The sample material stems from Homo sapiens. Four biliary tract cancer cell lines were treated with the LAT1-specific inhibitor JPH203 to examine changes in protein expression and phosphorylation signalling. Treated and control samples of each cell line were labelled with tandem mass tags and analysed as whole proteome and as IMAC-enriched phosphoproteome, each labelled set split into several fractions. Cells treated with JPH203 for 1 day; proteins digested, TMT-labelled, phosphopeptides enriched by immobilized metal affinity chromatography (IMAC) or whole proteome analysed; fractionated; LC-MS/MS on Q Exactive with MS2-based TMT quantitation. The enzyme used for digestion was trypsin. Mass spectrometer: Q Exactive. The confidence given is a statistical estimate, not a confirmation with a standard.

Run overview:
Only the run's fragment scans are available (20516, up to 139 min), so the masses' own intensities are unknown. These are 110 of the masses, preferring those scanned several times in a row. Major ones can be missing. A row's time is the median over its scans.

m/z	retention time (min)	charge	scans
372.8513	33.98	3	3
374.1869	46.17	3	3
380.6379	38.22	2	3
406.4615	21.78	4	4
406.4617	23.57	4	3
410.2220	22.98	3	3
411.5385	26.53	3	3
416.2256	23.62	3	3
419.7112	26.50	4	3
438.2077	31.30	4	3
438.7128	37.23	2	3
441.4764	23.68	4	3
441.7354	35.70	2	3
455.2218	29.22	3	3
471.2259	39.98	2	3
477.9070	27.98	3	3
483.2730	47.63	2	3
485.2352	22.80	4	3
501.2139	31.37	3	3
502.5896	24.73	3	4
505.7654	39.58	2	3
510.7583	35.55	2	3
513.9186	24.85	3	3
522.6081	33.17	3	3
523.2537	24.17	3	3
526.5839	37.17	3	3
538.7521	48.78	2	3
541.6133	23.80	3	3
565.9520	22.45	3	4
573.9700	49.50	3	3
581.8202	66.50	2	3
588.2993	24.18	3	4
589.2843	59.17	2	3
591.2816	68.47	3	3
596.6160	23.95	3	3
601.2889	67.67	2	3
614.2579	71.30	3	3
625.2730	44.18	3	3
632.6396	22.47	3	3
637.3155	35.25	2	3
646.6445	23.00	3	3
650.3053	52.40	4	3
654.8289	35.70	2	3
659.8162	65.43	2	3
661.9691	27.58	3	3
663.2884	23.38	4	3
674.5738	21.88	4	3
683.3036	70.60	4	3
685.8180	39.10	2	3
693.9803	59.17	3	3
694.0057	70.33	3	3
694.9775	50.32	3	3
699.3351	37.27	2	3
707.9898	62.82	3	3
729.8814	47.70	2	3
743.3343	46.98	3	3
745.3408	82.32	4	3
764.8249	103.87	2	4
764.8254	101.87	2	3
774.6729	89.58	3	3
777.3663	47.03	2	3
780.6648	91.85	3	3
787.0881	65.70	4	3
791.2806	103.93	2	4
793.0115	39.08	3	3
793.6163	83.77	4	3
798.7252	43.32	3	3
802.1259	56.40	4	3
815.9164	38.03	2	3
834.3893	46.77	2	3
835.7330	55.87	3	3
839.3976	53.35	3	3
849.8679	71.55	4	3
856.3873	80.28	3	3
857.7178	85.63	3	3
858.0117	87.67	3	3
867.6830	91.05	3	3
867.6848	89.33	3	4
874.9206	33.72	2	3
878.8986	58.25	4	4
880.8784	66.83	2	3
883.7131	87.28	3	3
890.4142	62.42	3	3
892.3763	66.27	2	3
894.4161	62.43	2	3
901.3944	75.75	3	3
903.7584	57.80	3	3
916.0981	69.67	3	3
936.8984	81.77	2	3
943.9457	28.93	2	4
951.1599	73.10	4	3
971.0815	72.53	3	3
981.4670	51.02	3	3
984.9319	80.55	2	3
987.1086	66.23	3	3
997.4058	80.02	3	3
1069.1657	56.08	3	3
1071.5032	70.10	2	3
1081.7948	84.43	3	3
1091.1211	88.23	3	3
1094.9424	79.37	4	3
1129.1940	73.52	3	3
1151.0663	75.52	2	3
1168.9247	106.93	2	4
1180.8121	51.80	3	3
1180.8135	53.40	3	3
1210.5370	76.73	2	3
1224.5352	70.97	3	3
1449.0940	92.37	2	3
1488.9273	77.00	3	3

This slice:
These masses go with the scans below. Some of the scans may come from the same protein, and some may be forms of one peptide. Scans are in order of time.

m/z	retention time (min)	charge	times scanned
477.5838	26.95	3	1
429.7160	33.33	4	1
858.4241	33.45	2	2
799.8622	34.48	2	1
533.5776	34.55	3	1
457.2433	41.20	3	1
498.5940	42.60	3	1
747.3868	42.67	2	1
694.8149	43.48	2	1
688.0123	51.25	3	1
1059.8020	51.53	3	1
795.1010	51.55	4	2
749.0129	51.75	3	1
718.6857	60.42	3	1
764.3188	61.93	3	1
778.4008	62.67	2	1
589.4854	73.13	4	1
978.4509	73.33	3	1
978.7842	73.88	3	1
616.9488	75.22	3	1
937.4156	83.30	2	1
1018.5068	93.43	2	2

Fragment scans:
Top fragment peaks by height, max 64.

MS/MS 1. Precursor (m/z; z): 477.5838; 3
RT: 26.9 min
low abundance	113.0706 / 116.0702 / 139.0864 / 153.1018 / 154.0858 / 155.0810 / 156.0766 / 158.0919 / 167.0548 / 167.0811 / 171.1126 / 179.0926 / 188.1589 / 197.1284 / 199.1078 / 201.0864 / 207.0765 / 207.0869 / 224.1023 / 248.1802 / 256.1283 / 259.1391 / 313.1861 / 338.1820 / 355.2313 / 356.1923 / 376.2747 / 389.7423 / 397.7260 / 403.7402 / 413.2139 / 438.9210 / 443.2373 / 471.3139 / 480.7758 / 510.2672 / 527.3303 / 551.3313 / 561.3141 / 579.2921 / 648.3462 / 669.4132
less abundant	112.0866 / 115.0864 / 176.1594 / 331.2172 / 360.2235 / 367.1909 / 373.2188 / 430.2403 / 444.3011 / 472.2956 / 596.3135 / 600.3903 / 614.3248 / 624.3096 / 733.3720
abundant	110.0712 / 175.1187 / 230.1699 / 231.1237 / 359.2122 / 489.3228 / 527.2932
Call: (+229.16)-EEESISPGTPR, probability 0.95
From: Alpha-protein kinase 2 (ALPK2, Q86TB3)
Explained peaks:
359.2122  b1
527.2932  y5
175.1187  y1
230.1699  cleaved tag
430.2403  y4
331.2172  a1
596.3135  y6-18
614.3248  y6
112.0866  Imm-R-17
373.2188  y3
158.0919  y1-17
356.1923  y3-17
510.2672  y5-17
413.2139  y4-17
256.1283  internal-PGT

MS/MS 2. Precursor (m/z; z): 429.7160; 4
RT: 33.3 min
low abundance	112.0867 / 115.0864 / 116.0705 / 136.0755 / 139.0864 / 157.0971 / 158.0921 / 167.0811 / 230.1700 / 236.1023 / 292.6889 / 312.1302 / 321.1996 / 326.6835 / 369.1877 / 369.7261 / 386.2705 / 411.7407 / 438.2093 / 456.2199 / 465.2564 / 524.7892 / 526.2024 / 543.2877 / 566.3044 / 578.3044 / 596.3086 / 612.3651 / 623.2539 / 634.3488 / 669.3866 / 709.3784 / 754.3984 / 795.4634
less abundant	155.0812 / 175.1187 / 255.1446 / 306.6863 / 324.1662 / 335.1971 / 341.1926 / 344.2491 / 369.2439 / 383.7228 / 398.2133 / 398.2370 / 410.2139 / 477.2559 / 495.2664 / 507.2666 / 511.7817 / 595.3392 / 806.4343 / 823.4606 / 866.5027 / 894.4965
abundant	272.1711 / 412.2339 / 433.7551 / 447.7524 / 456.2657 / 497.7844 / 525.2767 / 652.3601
Call: (+229.16)-RPEGPGAQAPSS(+79.97)PR, probability 0.98
From: Alpha-taxilin (TXLNA, P40222)
Explained peaks:
412.2339  b6^2
272.1711  y2
525.2767  y5-98
447.7524  b7^2
652.3601  b4-17
175.1187  y1
511.7817  b8^2
866.5027  a7
306.6863  b3^2
255.1446  y2-17
341.1926  y3-98
823.4606  b6
335.1971  b4^2
806.4343  b6-17
894.4965  b7
383.7228  b5^2
595.3392  b3-17
155.0812  internal-GP
386.2705  b1
623.2539  y5
312.1302  y5^2
230.1700  cleaved tag
158.0921  y1-17
112.0867  Imm-R-17
596.3086  y6-98
612.3651  b3
526.2024  y4
326.6835  b4-17^2
669.3866  b4
795.4634  a6

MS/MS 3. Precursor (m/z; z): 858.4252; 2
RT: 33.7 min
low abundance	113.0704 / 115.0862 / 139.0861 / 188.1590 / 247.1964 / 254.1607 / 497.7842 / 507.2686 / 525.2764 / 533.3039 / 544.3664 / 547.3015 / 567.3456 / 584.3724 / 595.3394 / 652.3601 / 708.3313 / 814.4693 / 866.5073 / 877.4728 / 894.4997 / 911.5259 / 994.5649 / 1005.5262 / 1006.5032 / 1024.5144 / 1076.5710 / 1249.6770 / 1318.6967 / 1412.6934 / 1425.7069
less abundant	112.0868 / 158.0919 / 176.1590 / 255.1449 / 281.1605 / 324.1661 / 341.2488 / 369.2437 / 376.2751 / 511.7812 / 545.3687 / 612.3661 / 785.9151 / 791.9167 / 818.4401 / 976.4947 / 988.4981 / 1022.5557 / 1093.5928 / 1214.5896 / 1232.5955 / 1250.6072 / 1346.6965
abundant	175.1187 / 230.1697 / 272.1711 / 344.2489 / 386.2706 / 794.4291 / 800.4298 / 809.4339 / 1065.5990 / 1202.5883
The same neutral mass as scan 2, at another charge and at about the same time. Recurring here: scan 2's b1, b3, b7, b8^2, y1 and y2.
Call: (+229.16)-RPEGPGAQAPSS(+79.97)PR, probability 0.95
From: Alpha-taxilin (TXLNA, P40222)
Explained peaks:
272.1711  y2
386.2706  b1
175.1187  y1
1065.5990  a9
230.1697  cleaved tag
809.4339  precursor-98^2
612.3661  b3
1346.6965  b12-98
255.1449  y2-17
1093.5928  b9
1232.5955  y13-98
511.7812  b8^2
112.0868  Imm-R-17
1022.5557  b8
158.0919  y1-17
584.3724  a3
994.5649  a8
894.4997  b7
525.2764  y5-98
877.4728  b7-17
1005.5262  b8-17
595.3394  b3-17
1076.5710  b9-17
254.1607  y2-18
547.3015  b9^2
652.3601  b4-17
1006.5032  y11-98
866.5073  a7

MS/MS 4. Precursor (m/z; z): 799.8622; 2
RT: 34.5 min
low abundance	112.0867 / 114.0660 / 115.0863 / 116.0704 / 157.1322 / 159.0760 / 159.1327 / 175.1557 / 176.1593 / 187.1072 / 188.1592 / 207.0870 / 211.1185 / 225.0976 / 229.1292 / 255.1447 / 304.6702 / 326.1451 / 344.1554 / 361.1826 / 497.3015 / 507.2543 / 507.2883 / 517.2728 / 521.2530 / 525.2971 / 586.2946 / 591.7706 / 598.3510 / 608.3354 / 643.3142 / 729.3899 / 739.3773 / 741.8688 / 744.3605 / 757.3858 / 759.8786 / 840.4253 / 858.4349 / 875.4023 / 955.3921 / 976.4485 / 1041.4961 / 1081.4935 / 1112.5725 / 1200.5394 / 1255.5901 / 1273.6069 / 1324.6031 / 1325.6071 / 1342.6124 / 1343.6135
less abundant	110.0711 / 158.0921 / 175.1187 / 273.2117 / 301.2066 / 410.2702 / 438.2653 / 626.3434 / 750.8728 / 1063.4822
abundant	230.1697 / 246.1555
Call: (+229.16)-AHSTMTGS(+79.97)GVDAR, probability 0.99
From: Autophagy-related protein 9A (ATG9A, Q7Z3C6)
Explained peaks:
246.1555  y2
230.1697  cleaved tag
301.2066  b1
175.1187  y1
273.2117  a1
438.2653  b2
110.0711  Imm-H
750.8728  precursor-98^2
410.2702  a2
626.3434  b4
158.0921  y1-17
1063.4822  y11-98
1255.5901  b11-98
525.2971  b3
229.1292  y2-17
757.3858  b5
976.4485  y10-98
225.0976  internal-HS
1200.5394  y12-98
112.0867  Imm-R-17
497.3015  a3
744.3605  y8-98
875.4023  y9-98
858.4349  b6
643.3142  y7-98
608.3354  b4-18
1041.4961  b9-98
344.1554  y3-17
840.4253  b6-18
729.3899  a5
517.2728  y5
598.3510  a4
207.0870  internal-HS-18
326.1451  internal-HST
739.3773  b5-18
361.1826  y3
159.0760  internal-TG
507.2883  b3-18
521.2530  b9-98^2
586.2946  y6-98

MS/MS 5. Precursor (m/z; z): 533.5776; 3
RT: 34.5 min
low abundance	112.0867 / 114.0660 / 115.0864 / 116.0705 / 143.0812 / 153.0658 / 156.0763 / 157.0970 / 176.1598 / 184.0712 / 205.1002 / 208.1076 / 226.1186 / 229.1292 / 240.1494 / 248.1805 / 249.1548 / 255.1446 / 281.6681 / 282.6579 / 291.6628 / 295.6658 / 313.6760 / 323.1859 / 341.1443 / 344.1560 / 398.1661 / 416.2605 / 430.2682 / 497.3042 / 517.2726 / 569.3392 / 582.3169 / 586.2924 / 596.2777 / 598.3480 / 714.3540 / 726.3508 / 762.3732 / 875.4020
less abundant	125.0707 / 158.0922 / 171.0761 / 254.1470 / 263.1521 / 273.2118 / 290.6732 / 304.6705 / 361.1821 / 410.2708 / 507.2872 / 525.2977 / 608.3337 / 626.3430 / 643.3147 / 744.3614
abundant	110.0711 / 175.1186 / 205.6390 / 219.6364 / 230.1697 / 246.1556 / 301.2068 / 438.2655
The same neutral mass as scan 4, at another charge and at about the same time. Shared peaks include that scan's b1, b2, b3, b4, y1, y2, y3 and y5.
Call: (+229.16)-AHSTMTGS(+79.97)GVDAR, probability 0.98
From: Autophagy-related protein 9A (ATG9A, Q7Z3C6)
Explained peaks:
246.1556  y2
438.2655  b2
301.2068  b1
219.6364  b2^2
110.0711  Imm-H
175.1186  y1
230.1697  cleaved tag
254.1470  b3-18^2
643.3147  y7-98
744.3614  y8-98
304.6705  b4-18^2
410.2708  a2
273.2118  a1
525.2977  b3
158.0922  y1-17
263.1521  b3^2
626.3430  b4
361.1821  y3
608.3337  b4-18
507.2872  b3-18
229.1292  y2-17
112.0867  Imm-R-17
875.4020  y9-98
517.2726  y5
586.2924  y6-98
497.3042  a3
598.3480  a4
313.6760  b4^2
157.0970  internal-GV
344.1560  y3-17

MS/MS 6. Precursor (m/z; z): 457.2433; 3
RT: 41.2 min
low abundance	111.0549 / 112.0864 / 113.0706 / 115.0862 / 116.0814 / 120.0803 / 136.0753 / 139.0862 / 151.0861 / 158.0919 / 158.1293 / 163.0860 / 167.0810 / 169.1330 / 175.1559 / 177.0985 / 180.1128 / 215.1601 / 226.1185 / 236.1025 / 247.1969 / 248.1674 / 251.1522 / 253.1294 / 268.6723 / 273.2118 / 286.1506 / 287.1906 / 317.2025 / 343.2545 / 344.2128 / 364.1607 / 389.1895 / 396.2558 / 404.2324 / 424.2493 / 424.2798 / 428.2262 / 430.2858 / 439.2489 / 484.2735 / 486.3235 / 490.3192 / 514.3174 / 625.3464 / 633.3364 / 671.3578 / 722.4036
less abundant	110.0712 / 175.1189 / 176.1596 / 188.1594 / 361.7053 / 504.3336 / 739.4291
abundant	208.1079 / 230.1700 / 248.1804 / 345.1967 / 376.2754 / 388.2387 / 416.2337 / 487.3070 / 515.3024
Call: (+229.16)-DAVSS(+79.97)PQK(+229.16), probability 0.75 / (+229.16)-DAVS(+79.97)SPQK(+229.16), probability 0.25
The doubt is over which residue is modified.
From: RNA polymerase II elongation factor ELL2 (ELL2, O00472)
Explained peaks (top candidate):
416.2337  b2
487.3070  a3
230.1700  cleaved tag
376.2754  y1
345.1967  b1
515.3024  b3
388.2387  a2
504.3336  y2
486.3235  y2-18
671.3578  b5-98
226.1185  internal-PQ
317.2025  a1

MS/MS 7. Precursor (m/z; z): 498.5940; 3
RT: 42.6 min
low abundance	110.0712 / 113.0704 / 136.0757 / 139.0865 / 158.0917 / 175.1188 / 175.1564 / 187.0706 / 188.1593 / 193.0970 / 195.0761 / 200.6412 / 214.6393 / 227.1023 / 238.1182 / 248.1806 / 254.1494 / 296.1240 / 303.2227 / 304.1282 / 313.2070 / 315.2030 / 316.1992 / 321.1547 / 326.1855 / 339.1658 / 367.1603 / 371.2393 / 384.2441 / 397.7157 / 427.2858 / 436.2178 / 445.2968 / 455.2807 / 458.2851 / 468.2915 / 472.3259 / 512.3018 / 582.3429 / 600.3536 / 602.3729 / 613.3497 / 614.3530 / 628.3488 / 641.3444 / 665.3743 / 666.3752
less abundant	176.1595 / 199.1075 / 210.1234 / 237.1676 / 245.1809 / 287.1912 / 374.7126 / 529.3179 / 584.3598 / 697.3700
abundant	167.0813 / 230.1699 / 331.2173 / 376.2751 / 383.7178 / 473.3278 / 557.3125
Call: (+229.16)-TPEAS(+79.97)PEPK(+229.16), probability 0.99
From: 26S proteasome non-ATPase regulatory subunit 1 (PSMD1, Q99460)
Explained peaks:
473.3278  y2
557.3125  b3
230.1699  cleaved tag
331.2173  b1
376.2751  y1
529.3179  a3
697.3700  b5-98
237.1676  y2^2
584.3598  y3-18
199.1075  internal-PE-28
303.2227  a1
227.1023  internal-PE
628.3488  b4
600.3536  a4
602.3729  y3

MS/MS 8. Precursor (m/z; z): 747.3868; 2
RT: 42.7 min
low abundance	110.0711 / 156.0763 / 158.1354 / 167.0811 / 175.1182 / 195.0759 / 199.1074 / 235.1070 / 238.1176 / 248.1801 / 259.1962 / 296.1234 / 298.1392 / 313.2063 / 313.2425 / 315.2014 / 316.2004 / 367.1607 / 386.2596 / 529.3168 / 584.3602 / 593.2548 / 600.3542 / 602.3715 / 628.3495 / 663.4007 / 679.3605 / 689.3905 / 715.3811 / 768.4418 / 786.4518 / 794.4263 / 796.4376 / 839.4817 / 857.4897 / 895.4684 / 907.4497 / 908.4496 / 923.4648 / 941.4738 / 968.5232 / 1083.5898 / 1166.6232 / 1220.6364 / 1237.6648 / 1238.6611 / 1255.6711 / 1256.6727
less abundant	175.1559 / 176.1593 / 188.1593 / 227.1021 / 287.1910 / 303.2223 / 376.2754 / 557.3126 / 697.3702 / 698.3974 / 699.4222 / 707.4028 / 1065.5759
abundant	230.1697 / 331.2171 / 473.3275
Same neutral mass as scan 7, in a different charge state and at about the same time. The peaks in common include that scan's b1, b3, b4, y1, y2 and y3.
Call: (+229.16)-TPEAS(+79.97)PEPK(+229.16), probability 0.99
From: 26S proteasome non-ATPase regulatory subunit 1 (PSMD1, Q99460)
Explained peaks:
473.3275  y2
230.1697  cleaved tag
331.2171  b1
303.2223  a1
699.4222  y4
697.3702  b5-98
557.3126  b3
1065.5759  y8-98
376.2754  y1
698.3974  precursor-98^2
227.1021  internal-PE
839.4817  y6-98
923.4648  b7-98
628.3495  b4
602.3715  y3
584.3602  y3-18
529.3168  a3
199.1074  internal-PE-28
768.4418  y5-98
600.3542  a4
298.1392  internal-PEA
794.4263  b6-98
968.5232  y7-98

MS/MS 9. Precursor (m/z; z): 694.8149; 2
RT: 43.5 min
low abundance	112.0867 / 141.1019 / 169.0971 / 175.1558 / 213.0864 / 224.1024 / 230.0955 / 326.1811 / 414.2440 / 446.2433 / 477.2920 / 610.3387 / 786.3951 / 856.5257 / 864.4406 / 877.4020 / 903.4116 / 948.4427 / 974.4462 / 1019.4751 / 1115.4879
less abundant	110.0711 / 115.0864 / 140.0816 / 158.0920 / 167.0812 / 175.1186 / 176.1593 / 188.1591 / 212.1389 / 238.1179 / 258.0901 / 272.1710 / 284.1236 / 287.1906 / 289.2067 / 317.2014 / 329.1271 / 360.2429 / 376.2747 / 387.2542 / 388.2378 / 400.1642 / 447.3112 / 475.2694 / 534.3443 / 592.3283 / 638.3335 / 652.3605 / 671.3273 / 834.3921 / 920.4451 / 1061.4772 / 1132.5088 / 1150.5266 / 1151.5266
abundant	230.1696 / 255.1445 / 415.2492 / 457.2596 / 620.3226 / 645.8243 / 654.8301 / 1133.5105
Call: (+229.16)-SAS(+79.97)YPC(+57.02)AAPR, probability 0.99
From: Autophagy-related protein 9A (ATG9A, Q7Z3C6)
Explained peaks:
230.1696  cleaved tag
620.3226  b4-98
255.1445  y2-17
645.8243  precursor-98^2
457.2596  b3-98
272.1710  y2
175.1186  y1
671.3273  y6
317.2014  b1
329.1271  internal-PC(+57.02)A
400.1642  internal-PC(+57.02)AA
388.2378  b2
289.2067  a1
158.0920  y1-17
834.3921  y7
360.2429  a2
877.4020  b6-98
112.0867  Imm-R-17
903.4116  y8-98
948.4427  b7-98
414.2440  y4
974.4462  y9-98
326.1811  y3-17
1019.4751  b8-98

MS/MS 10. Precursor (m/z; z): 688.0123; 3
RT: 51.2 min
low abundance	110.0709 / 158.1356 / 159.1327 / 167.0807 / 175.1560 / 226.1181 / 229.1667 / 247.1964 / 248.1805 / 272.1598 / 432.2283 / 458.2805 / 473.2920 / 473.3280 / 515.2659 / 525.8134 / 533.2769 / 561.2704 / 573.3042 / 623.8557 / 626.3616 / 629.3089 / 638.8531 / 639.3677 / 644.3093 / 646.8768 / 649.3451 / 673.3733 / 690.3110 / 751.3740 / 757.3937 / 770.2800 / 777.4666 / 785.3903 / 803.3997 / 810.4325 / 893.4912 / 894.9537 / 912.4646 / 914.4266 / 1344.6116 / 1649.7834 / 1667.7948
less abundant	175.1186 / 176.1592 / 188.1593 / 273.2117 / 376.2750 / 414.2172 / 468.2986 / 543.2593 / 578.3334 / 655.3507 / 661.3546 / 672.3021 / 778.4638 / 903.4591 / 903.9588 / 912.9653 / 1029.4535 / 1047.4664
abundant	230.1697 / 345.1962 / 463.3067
Call: (+229.16)-DS(+79.97)EELEDK(+229.16)DSK(+229.16), probability 0.99
From: Eukaryotic translation initiation factor 5B (EIF5B, O60841)
Explained peaks:
230.1697  cleaved tag
463.3067  y2
345.1962  b1
468.2986  y4^2
414.2172  b2-98
376.2750  y1
578.3334  y3
1029.4535  b7-98
655.3507  precursor-98^3
672.3021  b4-98
543.2593  b3-98
751.3740  b9-98^2
525.8134  y5^2
646.8768  y7^2
770.2800  b4
785.3903  b5-98
810.4325  y10-98^2
914.4266  b6-98

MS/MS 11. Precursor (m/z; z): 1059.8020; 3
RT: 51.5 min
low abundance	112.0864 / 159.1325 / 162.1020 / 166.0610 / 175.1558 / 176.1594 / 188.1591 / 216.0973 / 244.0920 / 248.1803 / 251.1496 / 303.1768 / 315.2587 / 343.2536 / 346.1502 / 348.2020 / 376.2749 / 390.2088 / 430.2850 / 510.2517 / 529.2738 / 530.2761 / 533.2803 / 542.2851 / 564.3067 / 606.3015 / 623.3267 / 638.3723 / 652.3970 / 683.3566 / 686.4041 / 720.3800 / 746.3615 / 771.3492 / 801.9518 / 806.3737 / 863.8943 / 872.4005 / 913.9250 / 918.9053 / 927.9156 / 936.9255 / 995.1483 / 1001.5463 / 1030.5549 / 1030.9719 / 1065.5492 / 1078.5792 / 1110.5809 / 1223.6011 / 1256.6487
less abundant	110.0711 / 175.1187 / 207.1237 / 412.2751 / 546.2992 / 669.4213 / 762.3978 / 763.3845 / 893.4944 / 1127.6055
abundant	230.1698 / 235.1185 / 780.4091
Call: (+229.16)-LS(+79.97)PERSSDS(+79.97)ESNENEPHLPHGVSQR, probability 0.45 / (+229.16)-LS(+79.97)PERSSDSES(+79.97)NENEPHLPHGVSQR, probability 0.40
The doubt is over which residue is modified.
From: Zinc phosphodiesterase ELAC protein 2 (ELAC2, Q9BQ52)
Explained peaks (top candidate):
780.4091  y7
230.1698  cleaved tag
235.1185  internal-PH
412.2751  b2-98
1127.6055  y10
175.1187  y1
893.4944  y8
110.0711  Imm-H
207.1237  internal-PH-28
546.2992  y5
763.3845  y7-17
762.3978  y7-18
315.2587  a1
343.2536  b1
683.3566  y6
390.2088  y3
348.2020  internal-PHL
1030.5549  y9
542.2851  b8-98^2
606.3015  internal-PHGVSQ
303.1768  y2
251.1496  internal-HL
510.2517  b2
244.0920  internal-NE
1110.5809  y10-17
564.3067  y10^2
216.0973  internal-SQ
638.3723  b4-98
112.0864  Imm-R-17
1256.6487  y11
529.2738  y5-17

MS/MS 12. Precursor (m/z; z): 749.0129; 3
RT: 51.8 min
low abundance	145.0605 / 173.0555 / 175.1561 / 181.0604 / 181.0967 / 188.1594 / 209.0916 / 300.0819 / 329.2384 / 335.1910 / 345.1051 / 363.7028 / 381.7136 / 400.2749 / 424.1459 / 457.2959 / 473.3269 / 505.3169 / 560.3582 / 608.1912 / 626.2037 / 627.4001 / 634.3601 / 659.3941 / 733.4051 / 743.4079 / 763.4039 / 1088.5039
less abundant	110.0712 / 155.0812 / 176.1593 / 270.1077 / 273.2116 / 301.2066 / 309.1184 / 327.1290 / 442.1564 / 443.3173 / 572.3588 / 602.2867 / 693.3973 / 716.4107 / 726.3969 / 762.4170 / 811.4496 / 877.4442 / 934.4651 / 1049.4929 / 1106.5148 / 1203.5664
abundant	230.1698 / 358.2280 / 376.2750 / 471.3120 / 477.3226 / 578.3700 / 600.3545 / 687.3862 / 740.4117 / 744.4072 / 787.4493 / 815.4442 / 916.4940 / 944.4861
Call: (+229.16)-AGLESGAEPGDGDS(+79.97)DTTK(+229.16), probability 0.99
From: H/ACA ribonucleoprotein complex subunit DKC1 (DKC1, O60832)
Explained peaks:
744.4072  b6
230.1698  cleaved tag
578.3700  y3
376.2750  y1
477.3226  y2
815.4442  b7
600.3545  b4
787.4493  a7
471.3120  b3
944.4861  b8
358.2280  b2
687.3862  b5
916.4940  a8
934.4651  y7-98
443.3173  a3
301.2066  b1
1106.5148  y9-98
602.2867  y10-98^2
572.3588  a4
270.1077  internal-PGD
762.4170  y5-98
155.0812  internal-PG
726.3969  b6-18
877.4442  y6-98
693.3973  y4
716.4107  a6
327.1290  internal-PGDG
1049.4929  y8-98
273.2116  a1
442.1564  internal-PGDGD
1203.5664  y10-98
659.3941  a5
173.0555  internal-GD
145.0605  internal-SG
381.7136  y5-98^2
345.1051  internal-GDGD
560.3582  y3-18

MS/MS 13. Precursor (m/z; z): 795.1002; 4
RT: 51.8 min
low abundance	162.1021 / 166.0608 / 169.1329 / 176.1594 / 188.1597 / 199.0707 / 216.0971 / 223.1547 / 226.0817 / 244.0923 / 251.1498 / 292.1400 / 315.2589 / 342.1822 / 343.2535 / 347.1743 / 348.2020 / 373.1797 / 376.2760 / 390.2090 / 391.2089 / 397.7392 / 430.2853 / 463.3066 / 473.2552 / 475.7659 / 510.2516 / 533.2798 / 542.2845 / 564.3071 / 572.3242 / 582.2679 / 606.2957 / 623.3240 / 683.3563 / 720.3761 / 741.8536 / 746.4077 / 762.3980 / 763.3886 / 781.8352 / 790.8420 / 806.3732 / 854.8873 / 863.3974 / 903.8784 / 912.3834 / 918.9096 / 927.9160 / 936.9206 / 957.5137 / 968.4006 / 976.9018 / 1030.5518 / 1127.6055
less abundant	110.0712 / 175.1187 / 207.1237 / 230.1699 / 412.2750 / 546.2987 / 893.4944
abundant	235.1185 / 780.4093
Call: (+229.16)-LS(+79.97)PERSSDSES(+79.97)NENEPHLPHGVSQR, probability 0.30 / (+229.16)-LS(+79.97)PERSSDS(+79.97)ESNENEPHLPHGVSQR, probability 0.25 / (+229.16)-LS(+79.97)PERS(+79.97)SDSESNENEPHLPHGVSQR, probability 0.20 / (+229.16)-LS(+79.97)PERSS(+79.97)DSESNENEPHLPHGVSQR, probability 0.15
The doubt is over which residue is modified.
From: Zinc phosphodiesterase ELAC protein 2 (ELAC2, Q9BQ52)
Explained peaks (top candidate):
780.4093  y7
235.1185  internal-PH
412.2750  b2-98
110.0712  Imm-H
207.1237  internal-PH-28
230.1699  cleaved tag
893.4944  y8
546.2987  y5
175.1187  y1
683.3563  y6
343.2535  b1
1127.6055  y10
342.1822  y6^2
763.3886  y7-17
391.2089  internal-PHGV
226.0817  internal-NE-18
1030.5518  y9
542.2845  b8-98^2
315.2589  a1
762.3980  y7-18
244.0923  internal-NE
582.2679  b8-18^2
348.2020  internal-PHL
510.2516  b2
606.2957  internal-PHGVSQ
741.8536  y13-17^2
390.2090  y3
564.3071  y10^2
216.0971  internal-SQ
251.1498  internal-HL
976.9018  b15-98^2
292.1400  internal-PHG
912.3834  b14-98^2
373.1797  y3-17
790.8420  precursor-17^4
223.1547  internal-HL-28
397.7392  b5-98^2

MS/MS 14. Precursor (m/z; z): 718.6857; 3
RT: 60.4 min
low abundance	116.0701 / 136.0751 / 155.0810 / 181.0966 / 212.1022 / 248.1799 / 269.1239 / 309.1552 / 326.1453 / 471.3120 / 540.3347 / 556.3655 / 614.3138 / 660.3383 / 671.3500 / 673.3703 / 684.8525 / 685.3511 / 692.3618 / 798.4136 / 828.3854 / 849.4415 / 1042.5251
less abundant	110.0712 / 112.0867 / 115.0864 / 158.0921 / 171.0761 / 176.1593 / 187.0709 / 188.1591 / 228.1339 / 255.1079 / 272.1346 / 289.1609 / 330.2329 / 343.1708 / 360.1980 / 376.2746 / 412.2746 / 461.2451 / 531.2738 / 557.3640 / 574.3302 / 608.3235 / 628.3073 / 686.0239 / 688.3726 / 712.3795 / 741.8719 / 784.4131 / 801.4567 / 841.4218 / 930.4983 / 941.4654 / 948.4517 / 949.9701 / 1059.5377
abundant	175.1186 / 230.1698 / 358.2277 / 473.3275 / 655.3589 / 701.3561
Call: (+229.16)-QIS(+79.97)DGEREELNLTANR, probability 0.99
From: BAG family molecular chaperone regulator 2 (BAG2, O95816)
Explained peaks:
230.1698  cleaved tag
175.1186  y1
655.3589  b4-98
358.2277  b1
701.3561  y12^2
330.2329  a1
272.1346  y2-17
741.8719  b11-98^2
930.4983  y8
801.4567  y7
688.3726  y6
112.0867  Imm-R-17
461.2451  y4
289.1609  y2
712.3795  b5-98
686.0239  precursor-98^3
158.0921  y1-17
1059.5377  y9
574.3302  y5
360.1980  y3
841.4218  b6-98
608.3235  y10^2
187.0709  internal-GE
628.3073  b9-98^2
228.1339  internal-LN
343.1708  y3-17
671.3500  y6-17
471.3120  b2
685.3511  b10-98^2 isotope
540.3347  b3-98
798.4136  b12-98^2
684.8525  b10-98^2

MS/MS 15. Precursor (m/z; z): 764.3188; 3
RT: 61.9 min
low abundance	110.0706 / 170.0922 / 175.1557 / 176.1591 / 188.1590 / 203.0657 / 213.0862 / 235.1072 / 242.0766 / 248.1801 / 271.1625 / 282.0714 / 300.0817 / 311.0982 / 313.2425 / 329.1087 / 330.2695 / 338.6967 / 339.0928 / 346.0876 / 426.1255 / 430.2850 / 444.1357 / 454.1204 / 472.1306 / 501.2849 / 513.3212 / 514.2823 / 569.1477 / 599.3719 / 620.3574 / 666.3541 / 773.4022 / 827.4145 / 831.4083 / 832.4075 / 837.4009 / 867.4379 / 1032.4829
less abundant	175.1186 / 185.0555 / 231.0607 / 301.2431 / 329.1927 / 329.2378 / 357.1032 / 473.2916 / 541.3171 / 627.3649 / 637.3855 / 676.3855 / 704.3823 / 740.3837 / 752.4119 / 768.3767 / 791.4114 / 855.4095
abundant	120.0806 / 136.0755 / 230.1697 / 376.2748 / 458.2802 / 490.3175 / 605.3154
Call: (+229.16)-VEM(+15.99)YSGS(+79.97)DDDDDFNK(+229.16), probability 0.95
From: Eukaryotic translation initiation factor 5B (EIF5B, O60841)
Explained peaks:
230.1697  cleaved tag
490.3175  y2
376.2748  y1
458.2802  b2
120.0806  Imm-F
605.3154  b3
136.0755  Imm-Y
637.3855  y3
541.3171  b3-64
329.2378  b1
301.2431  a1
768.3767  b4
704.3823  b4-64
752.4119  y4
855.4095  b5
473.2916  y2-17
740.3837  a4
791.4114  b5-64
231.0607  internal-DD
430.2850  a2
346.0876  internal-DDD
203.0657  internal-DD-28
867.4379  y5
620.3574  y3-17
827.4145  a5
837.4009  b5-18

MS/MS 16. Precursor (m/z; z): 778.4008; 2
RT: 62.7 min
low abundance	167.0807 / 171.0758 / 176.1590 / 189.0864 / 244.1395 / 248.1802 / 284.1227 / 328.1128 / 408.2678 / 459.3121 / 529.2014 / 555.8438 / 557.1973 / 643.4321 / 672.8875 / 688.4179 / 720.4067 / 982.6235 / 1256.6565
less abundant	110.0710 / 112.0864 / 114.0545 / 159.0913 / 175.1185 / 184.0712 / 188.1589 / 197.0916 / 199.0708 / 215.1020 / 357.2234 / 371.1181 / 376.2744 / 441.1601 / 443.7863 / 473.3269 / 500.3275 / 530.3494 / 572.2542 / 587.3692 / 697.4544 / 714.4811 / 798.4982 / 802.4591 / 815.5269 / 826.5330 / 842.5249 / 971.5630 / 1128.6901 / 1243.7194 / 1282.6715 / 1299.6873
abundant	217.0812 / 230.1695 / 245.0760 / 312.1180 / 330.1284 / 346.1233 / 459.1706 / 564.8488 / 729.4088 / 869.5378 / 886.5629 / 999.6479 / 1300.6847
Call: (+42.01)-ATDELATK(+229.16)LS(+79.97)R, probability 0.98
From: EF-hand domain-containing protein D2 (EFHD2, Q96C19)
Explained peaks:
230.1695  cleaved tag
729.4088  precursor-98^2
312.1180  b3-18
217.0812  internal-TD
346.1233  internal-TDE
886.5629  y6-98
459.1706  b4
564.8488  y8-98^2
245.0760  internal-DE
330.1284  b3
999.6479  y7-98
197.0916  b2-18
815.5269  y5-98
175.1185  y1
114.0545  b1
530.3494  internal-ATK(+229.16)
357.2234  y3-98
1128.6901  y8-98
572.2542  b5
500.3275  y7-98^2
199.0708  internal-TD-18
215.1020  b2
441.1601  b4-18
443.7863  y6-98^2
112.0864  Imm-R-17
1243.7194  y9-98
714.4811  y4-98
244.1395  y2-98
643.4321  internal-LATK(+229.16)
672.8875  y10-98^2
328.1128  internal-TDE-18
189.0864  internal-TD-28
459.3121  internal-TK(+229.16)
408.2678  y5-98^2

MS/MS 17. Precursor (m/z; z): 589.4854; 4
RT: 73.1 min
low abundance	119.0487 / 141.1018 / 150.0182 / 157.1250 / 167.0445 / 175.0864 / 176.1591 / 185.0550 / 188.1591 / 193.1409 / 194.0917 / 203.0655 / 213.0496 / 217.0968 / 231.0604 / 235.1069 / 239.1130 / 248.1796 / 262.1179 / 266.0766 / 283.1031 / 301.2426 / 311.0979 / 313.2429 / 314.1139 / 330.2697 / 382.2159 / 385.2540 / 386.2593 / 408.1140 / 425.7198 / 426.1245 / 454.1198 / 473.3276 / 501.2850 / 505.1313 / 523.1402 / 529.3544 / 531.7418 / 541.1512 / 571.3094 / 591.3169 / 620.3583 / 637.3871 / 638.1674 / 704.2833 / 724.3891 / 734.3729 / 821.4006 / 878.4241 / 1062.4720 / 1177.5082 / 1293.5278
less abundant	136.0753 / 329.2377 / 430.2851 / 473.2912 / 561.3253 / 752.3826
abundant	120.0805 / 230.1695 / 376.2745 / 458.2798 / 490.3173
Relative to scan 15, this peptide measures about 63.98 Da heavier. Recurring here: scan 15's b1, b2, y1, y2 and y3.
Call: (+229.16)-VEMYS(+79.97)GS(+79.97)DDDDDFNK(+229.16), probability 0.99
From: Eukaryotic translation initiation factor 5B (EIF5B, O60841)
Explained peaks:
120.0805  Imm-F
458.2798  b2
230.1695  cleaved tag
490.3173  y2
376.2745  y1
136.0753  Imm-Y
752.3826  b4
329.2377  b1
473.2912  y2-17
561.3253  a3
430.2851  a2
301.2426  a1
724.3891  a4
231.0604  internal-DD
637.3871  y3
203.0655  internal-DD-28
571.3094  b3-18
821.4006  b5-98
734.3729  b4-18
262.1179  internal-FN
620.3583  y3-17
878.4241  b6-98

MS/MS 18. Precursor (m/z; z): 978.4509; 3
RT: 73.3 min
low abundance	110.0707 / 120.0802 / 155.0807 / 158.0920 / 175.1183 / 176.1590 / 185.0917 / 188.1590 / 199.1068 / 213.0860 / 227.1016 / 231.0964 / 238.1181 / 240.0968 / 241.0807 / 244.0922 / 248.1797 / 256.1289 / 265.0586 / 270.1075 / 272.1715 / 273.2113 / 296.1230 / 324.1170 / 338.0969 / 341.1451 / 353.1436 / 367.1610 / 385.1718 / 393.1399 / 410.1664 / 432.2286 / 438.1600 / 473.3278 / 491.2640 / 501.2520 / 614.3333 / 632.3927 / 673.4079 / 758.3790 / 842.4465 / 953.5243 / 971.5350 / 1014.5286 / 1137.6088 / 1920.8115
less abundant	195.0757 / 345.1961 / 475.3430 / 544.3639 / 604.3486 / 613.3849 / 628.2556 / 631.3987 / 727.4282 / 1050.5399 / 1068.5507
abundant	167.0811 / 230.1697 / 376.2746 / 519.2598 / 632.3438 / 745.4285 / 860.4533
Call: (+229.16)-DSSIIDPGTEQDLPS(+79.97)PENSS(+79.97)VK(+229.16), probability 0.75 / (+229.16)-DSSIIDPGT(+79.97)EQDLPSPENSS(+79.97)VK(+229.16), probability 0.15
The doubt is over which residue is modified.
From: Ubiquitin carboxyl-terminal hydrolase 34 (USP34, Q70CQ2)
Explained peaks (top candidate):
860.4533  b6
376.2746  y1
230.1697  cleaved tag
745.4285  b5
519.2598  b3
632.3438  b4
604.3486  a4
544.3639  y3-98
631.3987  y4-98
628.2556  internal-PGTEQD
475.3430  y2
345.1961  b1
155.0807  internal-PG
341.1451  internal-PEN
971.5350  y7-98
213.0860  internal-DP
256.1289  internal-PGT
227.1016  internal-PE
432.2286  b2
265.0586  internal-PS(+79.97)
614.3333  b4-18
491.2640  a3
385.1718  internal-PGTE
238.1181  internal-PGT-18
501.2520  b3-18
842.4465  b6-18
199.1068  internal-PE-28
244.0922  internal-QD
270.1075  internal-DPG
231.0964  internal-TE
1014.5286  b8
185.0917  internal-DP-28

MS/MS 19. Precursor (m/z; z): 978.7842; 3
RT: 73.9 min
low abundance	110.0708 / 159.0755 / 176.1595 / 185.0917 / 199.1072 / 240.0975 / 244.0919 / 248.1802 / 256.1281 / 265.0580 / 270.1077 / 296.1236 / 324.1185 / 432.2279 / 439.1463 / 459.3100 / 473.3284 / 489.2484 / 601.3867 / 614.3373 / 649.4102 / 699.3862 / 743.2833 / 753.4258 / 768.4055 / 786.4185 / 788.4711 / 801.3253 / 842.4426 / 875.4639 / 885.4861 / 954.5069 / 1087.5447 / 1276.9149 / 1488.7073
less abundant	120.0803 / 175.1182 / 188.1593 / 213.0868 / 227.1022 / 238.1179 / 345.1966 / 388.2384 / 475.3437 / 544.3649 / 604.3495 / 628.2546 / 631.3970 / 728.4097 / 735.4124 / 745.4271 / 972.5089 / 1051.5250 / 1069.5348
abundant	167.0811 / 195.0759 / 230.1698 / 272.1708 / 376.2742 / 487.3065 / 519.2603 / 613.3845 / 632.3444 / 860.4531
Call: (+229.16)-DSSIIDPGTEQDLPS(+79.97)PENSS(+79.97)VK(+229.16) isolated at M+1, probability 0.30 / (+229.16)-DSSIIDPGT(+79.97)EQDLPS(+79.97)PEN(+0.98)SSVK(+229.16), probability 0.25 / (+229.16)-DSSIIDPGT(+79.97)EQDLPSPENSS(+79.97)VK(+229.16) isolated at M+1, probability 0.20 / (+229.16)-DSSIIDPGT(+79.97)EQDLPS(+79.97)PENSSVK(+229.16) isolated at M+1, probability 0.10
From: Ubiquitin carboxyl-terminal hydrolase 34 (USP34, Q70CQ2)
Explained peaks (top candidate):
860.4531  b6
230.1698  cleaved tag
376.2742  y1
632.3444  b4
519.2603  b3
745.4271  b5
631.3970  y4-98
628.2546  internal-PGTEQD
604.3495  a4
544.3649  y3-98
238.1179  internal-PGT-18
475.3437  y2
345.1966  b1
432.2279  b2
270.1077  internal-DPG
842.4426  b6-18
256.1281  internal-PGT
614.3373  b4-18

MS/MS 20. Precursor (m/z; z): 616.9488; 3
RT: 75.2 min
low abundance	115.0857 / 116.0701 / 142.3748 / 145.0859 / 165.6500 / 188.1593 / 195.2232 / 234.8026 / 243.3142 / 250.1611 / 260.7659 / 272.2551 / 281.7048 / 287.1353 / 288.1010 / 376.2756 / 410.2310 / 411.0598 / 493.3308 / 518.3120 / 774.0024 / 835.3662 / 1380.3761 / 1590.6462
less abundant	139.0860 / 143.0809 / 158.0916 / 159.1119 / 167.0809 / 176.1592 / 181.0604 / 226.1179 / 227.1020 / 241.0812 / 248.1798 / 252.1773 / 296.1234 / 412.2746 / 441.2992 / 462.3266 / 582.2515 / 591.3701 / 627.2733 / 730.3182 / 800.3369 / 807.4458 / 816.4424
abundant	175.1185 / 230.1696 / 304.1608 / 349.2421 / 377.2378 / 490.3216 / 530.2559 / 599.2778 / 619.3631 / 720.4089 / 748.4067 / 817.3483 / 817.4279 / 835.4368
Call: (+229.16)-FLEESVSMS(+79.97)PEER, probability 0.99
From: Ubiquitin carboxyl-terminal hydrolase isozyme L3 (UCHL3, P15374)
Explained peaks:
619.3631  b3
530.2559  y4
377.2378  b1
490.3216  b2
230.1696  cleaved tag
817.3483  y7-98
748.4067  b4
304.1608  y2
175.1185  y1
817.4279  b5-18
835.4368  b5
720.4089  a4
349.2421  a1
599.2778  y5-98
730.3182  y6-98
807.4458  a5
591.3701  a3
158.0916  y1-17
462.3266  a2
227.1020  internal-PE
287.1353  y2-17

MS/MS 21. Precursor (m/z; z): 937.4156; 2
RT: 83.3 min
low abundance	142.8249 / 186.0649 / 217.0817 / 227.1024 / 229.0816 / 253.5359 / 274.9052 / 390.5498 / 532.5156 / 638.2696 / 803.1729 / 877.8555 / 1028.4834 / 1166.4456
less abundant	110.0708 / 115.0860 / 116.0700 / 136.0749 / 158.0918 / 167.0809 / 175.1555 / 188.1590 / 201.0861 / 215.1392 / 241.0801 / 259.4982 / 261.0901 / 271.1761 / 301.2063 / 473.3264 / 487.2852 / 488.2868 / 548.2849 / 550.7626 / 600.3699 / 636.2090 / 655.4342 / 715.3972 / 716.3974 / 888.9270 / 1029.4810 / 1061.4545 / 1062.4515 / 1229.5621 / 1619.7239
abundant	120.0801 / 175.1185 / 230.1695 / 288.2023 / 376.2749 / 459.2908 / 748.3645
Call: none found

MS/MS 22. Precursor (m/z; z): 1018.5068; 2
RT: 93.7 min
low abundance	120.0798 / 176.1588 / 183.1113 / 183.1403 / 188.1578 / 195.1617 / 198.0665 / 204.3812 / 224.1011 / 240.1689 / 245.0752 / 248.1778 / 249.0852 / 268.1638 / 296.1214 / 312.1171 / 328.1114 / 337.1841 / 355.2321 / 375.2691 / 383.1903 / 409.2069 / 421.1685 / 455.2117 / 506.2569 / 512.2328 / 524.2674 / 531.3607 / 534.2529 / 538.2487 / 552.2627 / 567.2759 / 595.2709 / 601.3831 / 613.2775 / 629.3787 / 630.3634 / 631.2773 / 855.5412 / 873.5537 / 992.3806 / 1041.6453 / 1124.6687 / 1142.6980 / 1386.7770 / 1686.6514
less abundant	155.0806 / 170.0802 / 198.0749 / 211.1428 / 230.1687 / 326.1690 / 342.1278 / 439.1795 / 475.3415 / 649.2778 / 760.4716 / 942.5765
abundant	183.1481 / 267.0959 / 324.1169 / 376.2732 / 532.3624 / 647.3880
Call: none found

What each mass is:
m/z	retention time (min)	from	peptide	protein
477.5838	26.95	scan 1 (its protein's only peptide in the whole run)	(+229.16)-EEESISPGTPR	ALPK2 (rests on one peptide)
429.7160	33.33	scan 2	(+229.16)-RPEGPGAQAPSS(+79.97)PR	TXLNA
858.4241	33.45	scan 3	(+229.16)-RPEGPGAQAPSS(+79.97)PR	TXLNA
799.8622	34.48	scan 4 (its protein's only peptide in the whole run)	(+229.16)-AHSTMTGS(+79.97)GVDAR	ATG9A (rests on one peptide)
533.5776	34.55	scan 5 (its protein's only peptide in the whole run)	(+229.16)-AHSTMTGS(+79.97)GVDAR	ATG9A (rests on one peptide)
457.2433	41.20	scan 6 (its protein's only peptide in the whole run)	(+229.16)-DAVSS(+79.97)PQK(+229.16) (site uncertain)	ELL2 (rests on one peptide)
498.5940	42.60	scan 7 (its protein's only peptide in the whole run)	(+229.16)-TPEAS(+79.97)PEPK(+229.16)	PSMD1 (rests on one peptide)
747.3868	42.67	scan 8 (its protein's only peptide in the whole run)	(+229.16)-TPEAS(+79.97)PEPK(+229.16)	PSMD1 (rests on one peptide)
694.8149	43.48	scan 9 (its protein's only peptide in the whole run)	(+229.16)-SAS(+79.97)YPC(+57.02)AAPR	ATG9A (rests on one peptide)
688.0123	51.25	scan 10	(+229.16)-DS(+79.97)EELEDK(+229.16)DSK(+229.16)	EIF5B
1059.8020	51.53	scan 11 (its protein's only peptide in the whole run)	(+229.16)-LS(+79.97)PERSSDS(+79.97)ESNENEPHLPHGVSQR (site uncertain)	ELAC2 (rests on one peptide)
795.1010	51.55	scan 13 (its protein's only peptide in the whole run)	(+229.16)-LS(+79.97)PERSSDSES(+79.97)NENEPHLPHGVSQR (site uncertain)	ELAC2 (rests on one peptide)
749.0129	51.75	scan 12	(+229.16)-AGLESGAEPGDGDS(+79.97)DTTK(+229.16)	DKC1
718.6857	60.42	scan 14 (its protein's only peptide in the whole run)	(+229.16)-QIS(+79.97)DGEREELNLTANR	BAG2 (rests on one peptide)
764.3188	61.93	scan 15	(+229.16)-VEM(+15.99)YSGS(+79.97)DDDDDFNK(+229.16)	EIF5B
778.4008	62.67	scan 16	(+42.01)-ATDELATK(+229.16)LS(+79.97)R	EFHD2
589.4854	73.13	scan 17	(+229.16)-VEMYS(+79.97)GS(+79.97)DDDDDFNK(+229.16)	EIF5B
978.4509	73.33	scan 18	(+229.16)-DSSIIDPGTEQDLPS(+79.97)PENSS(+79.97)VK(+229.16) (site uncertain)	USP34
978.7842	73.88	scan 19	(+229.16)-DSSIIDPGTEQDLPS(+79.97)PENSS(+79.97)VK(+229.16) isolated at M+1 (modification uncertain)	USP34
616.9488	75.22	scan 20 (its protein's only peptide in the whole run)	(+229.16)-FLEESVSMS(+79.97)PEER	UCHL3 (rests on one peptide)
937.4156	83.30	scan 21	unknown	-
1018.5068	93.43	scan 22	unknown	-

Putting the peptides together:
- Scans 4, 5 and 9: 2 peptides of Autophagy-related protein 9A (ATG9A, Q7Z3C6). These scans cover residues 668-680 and 759-768 of its 839 residues.
- Scans 10, 15 and 17: 2 peptides of Eukaryotic translation initiation factor 5B (EIF5B, O60841). These scans cover residues 112-122 and 131-145 of its 1220 residues.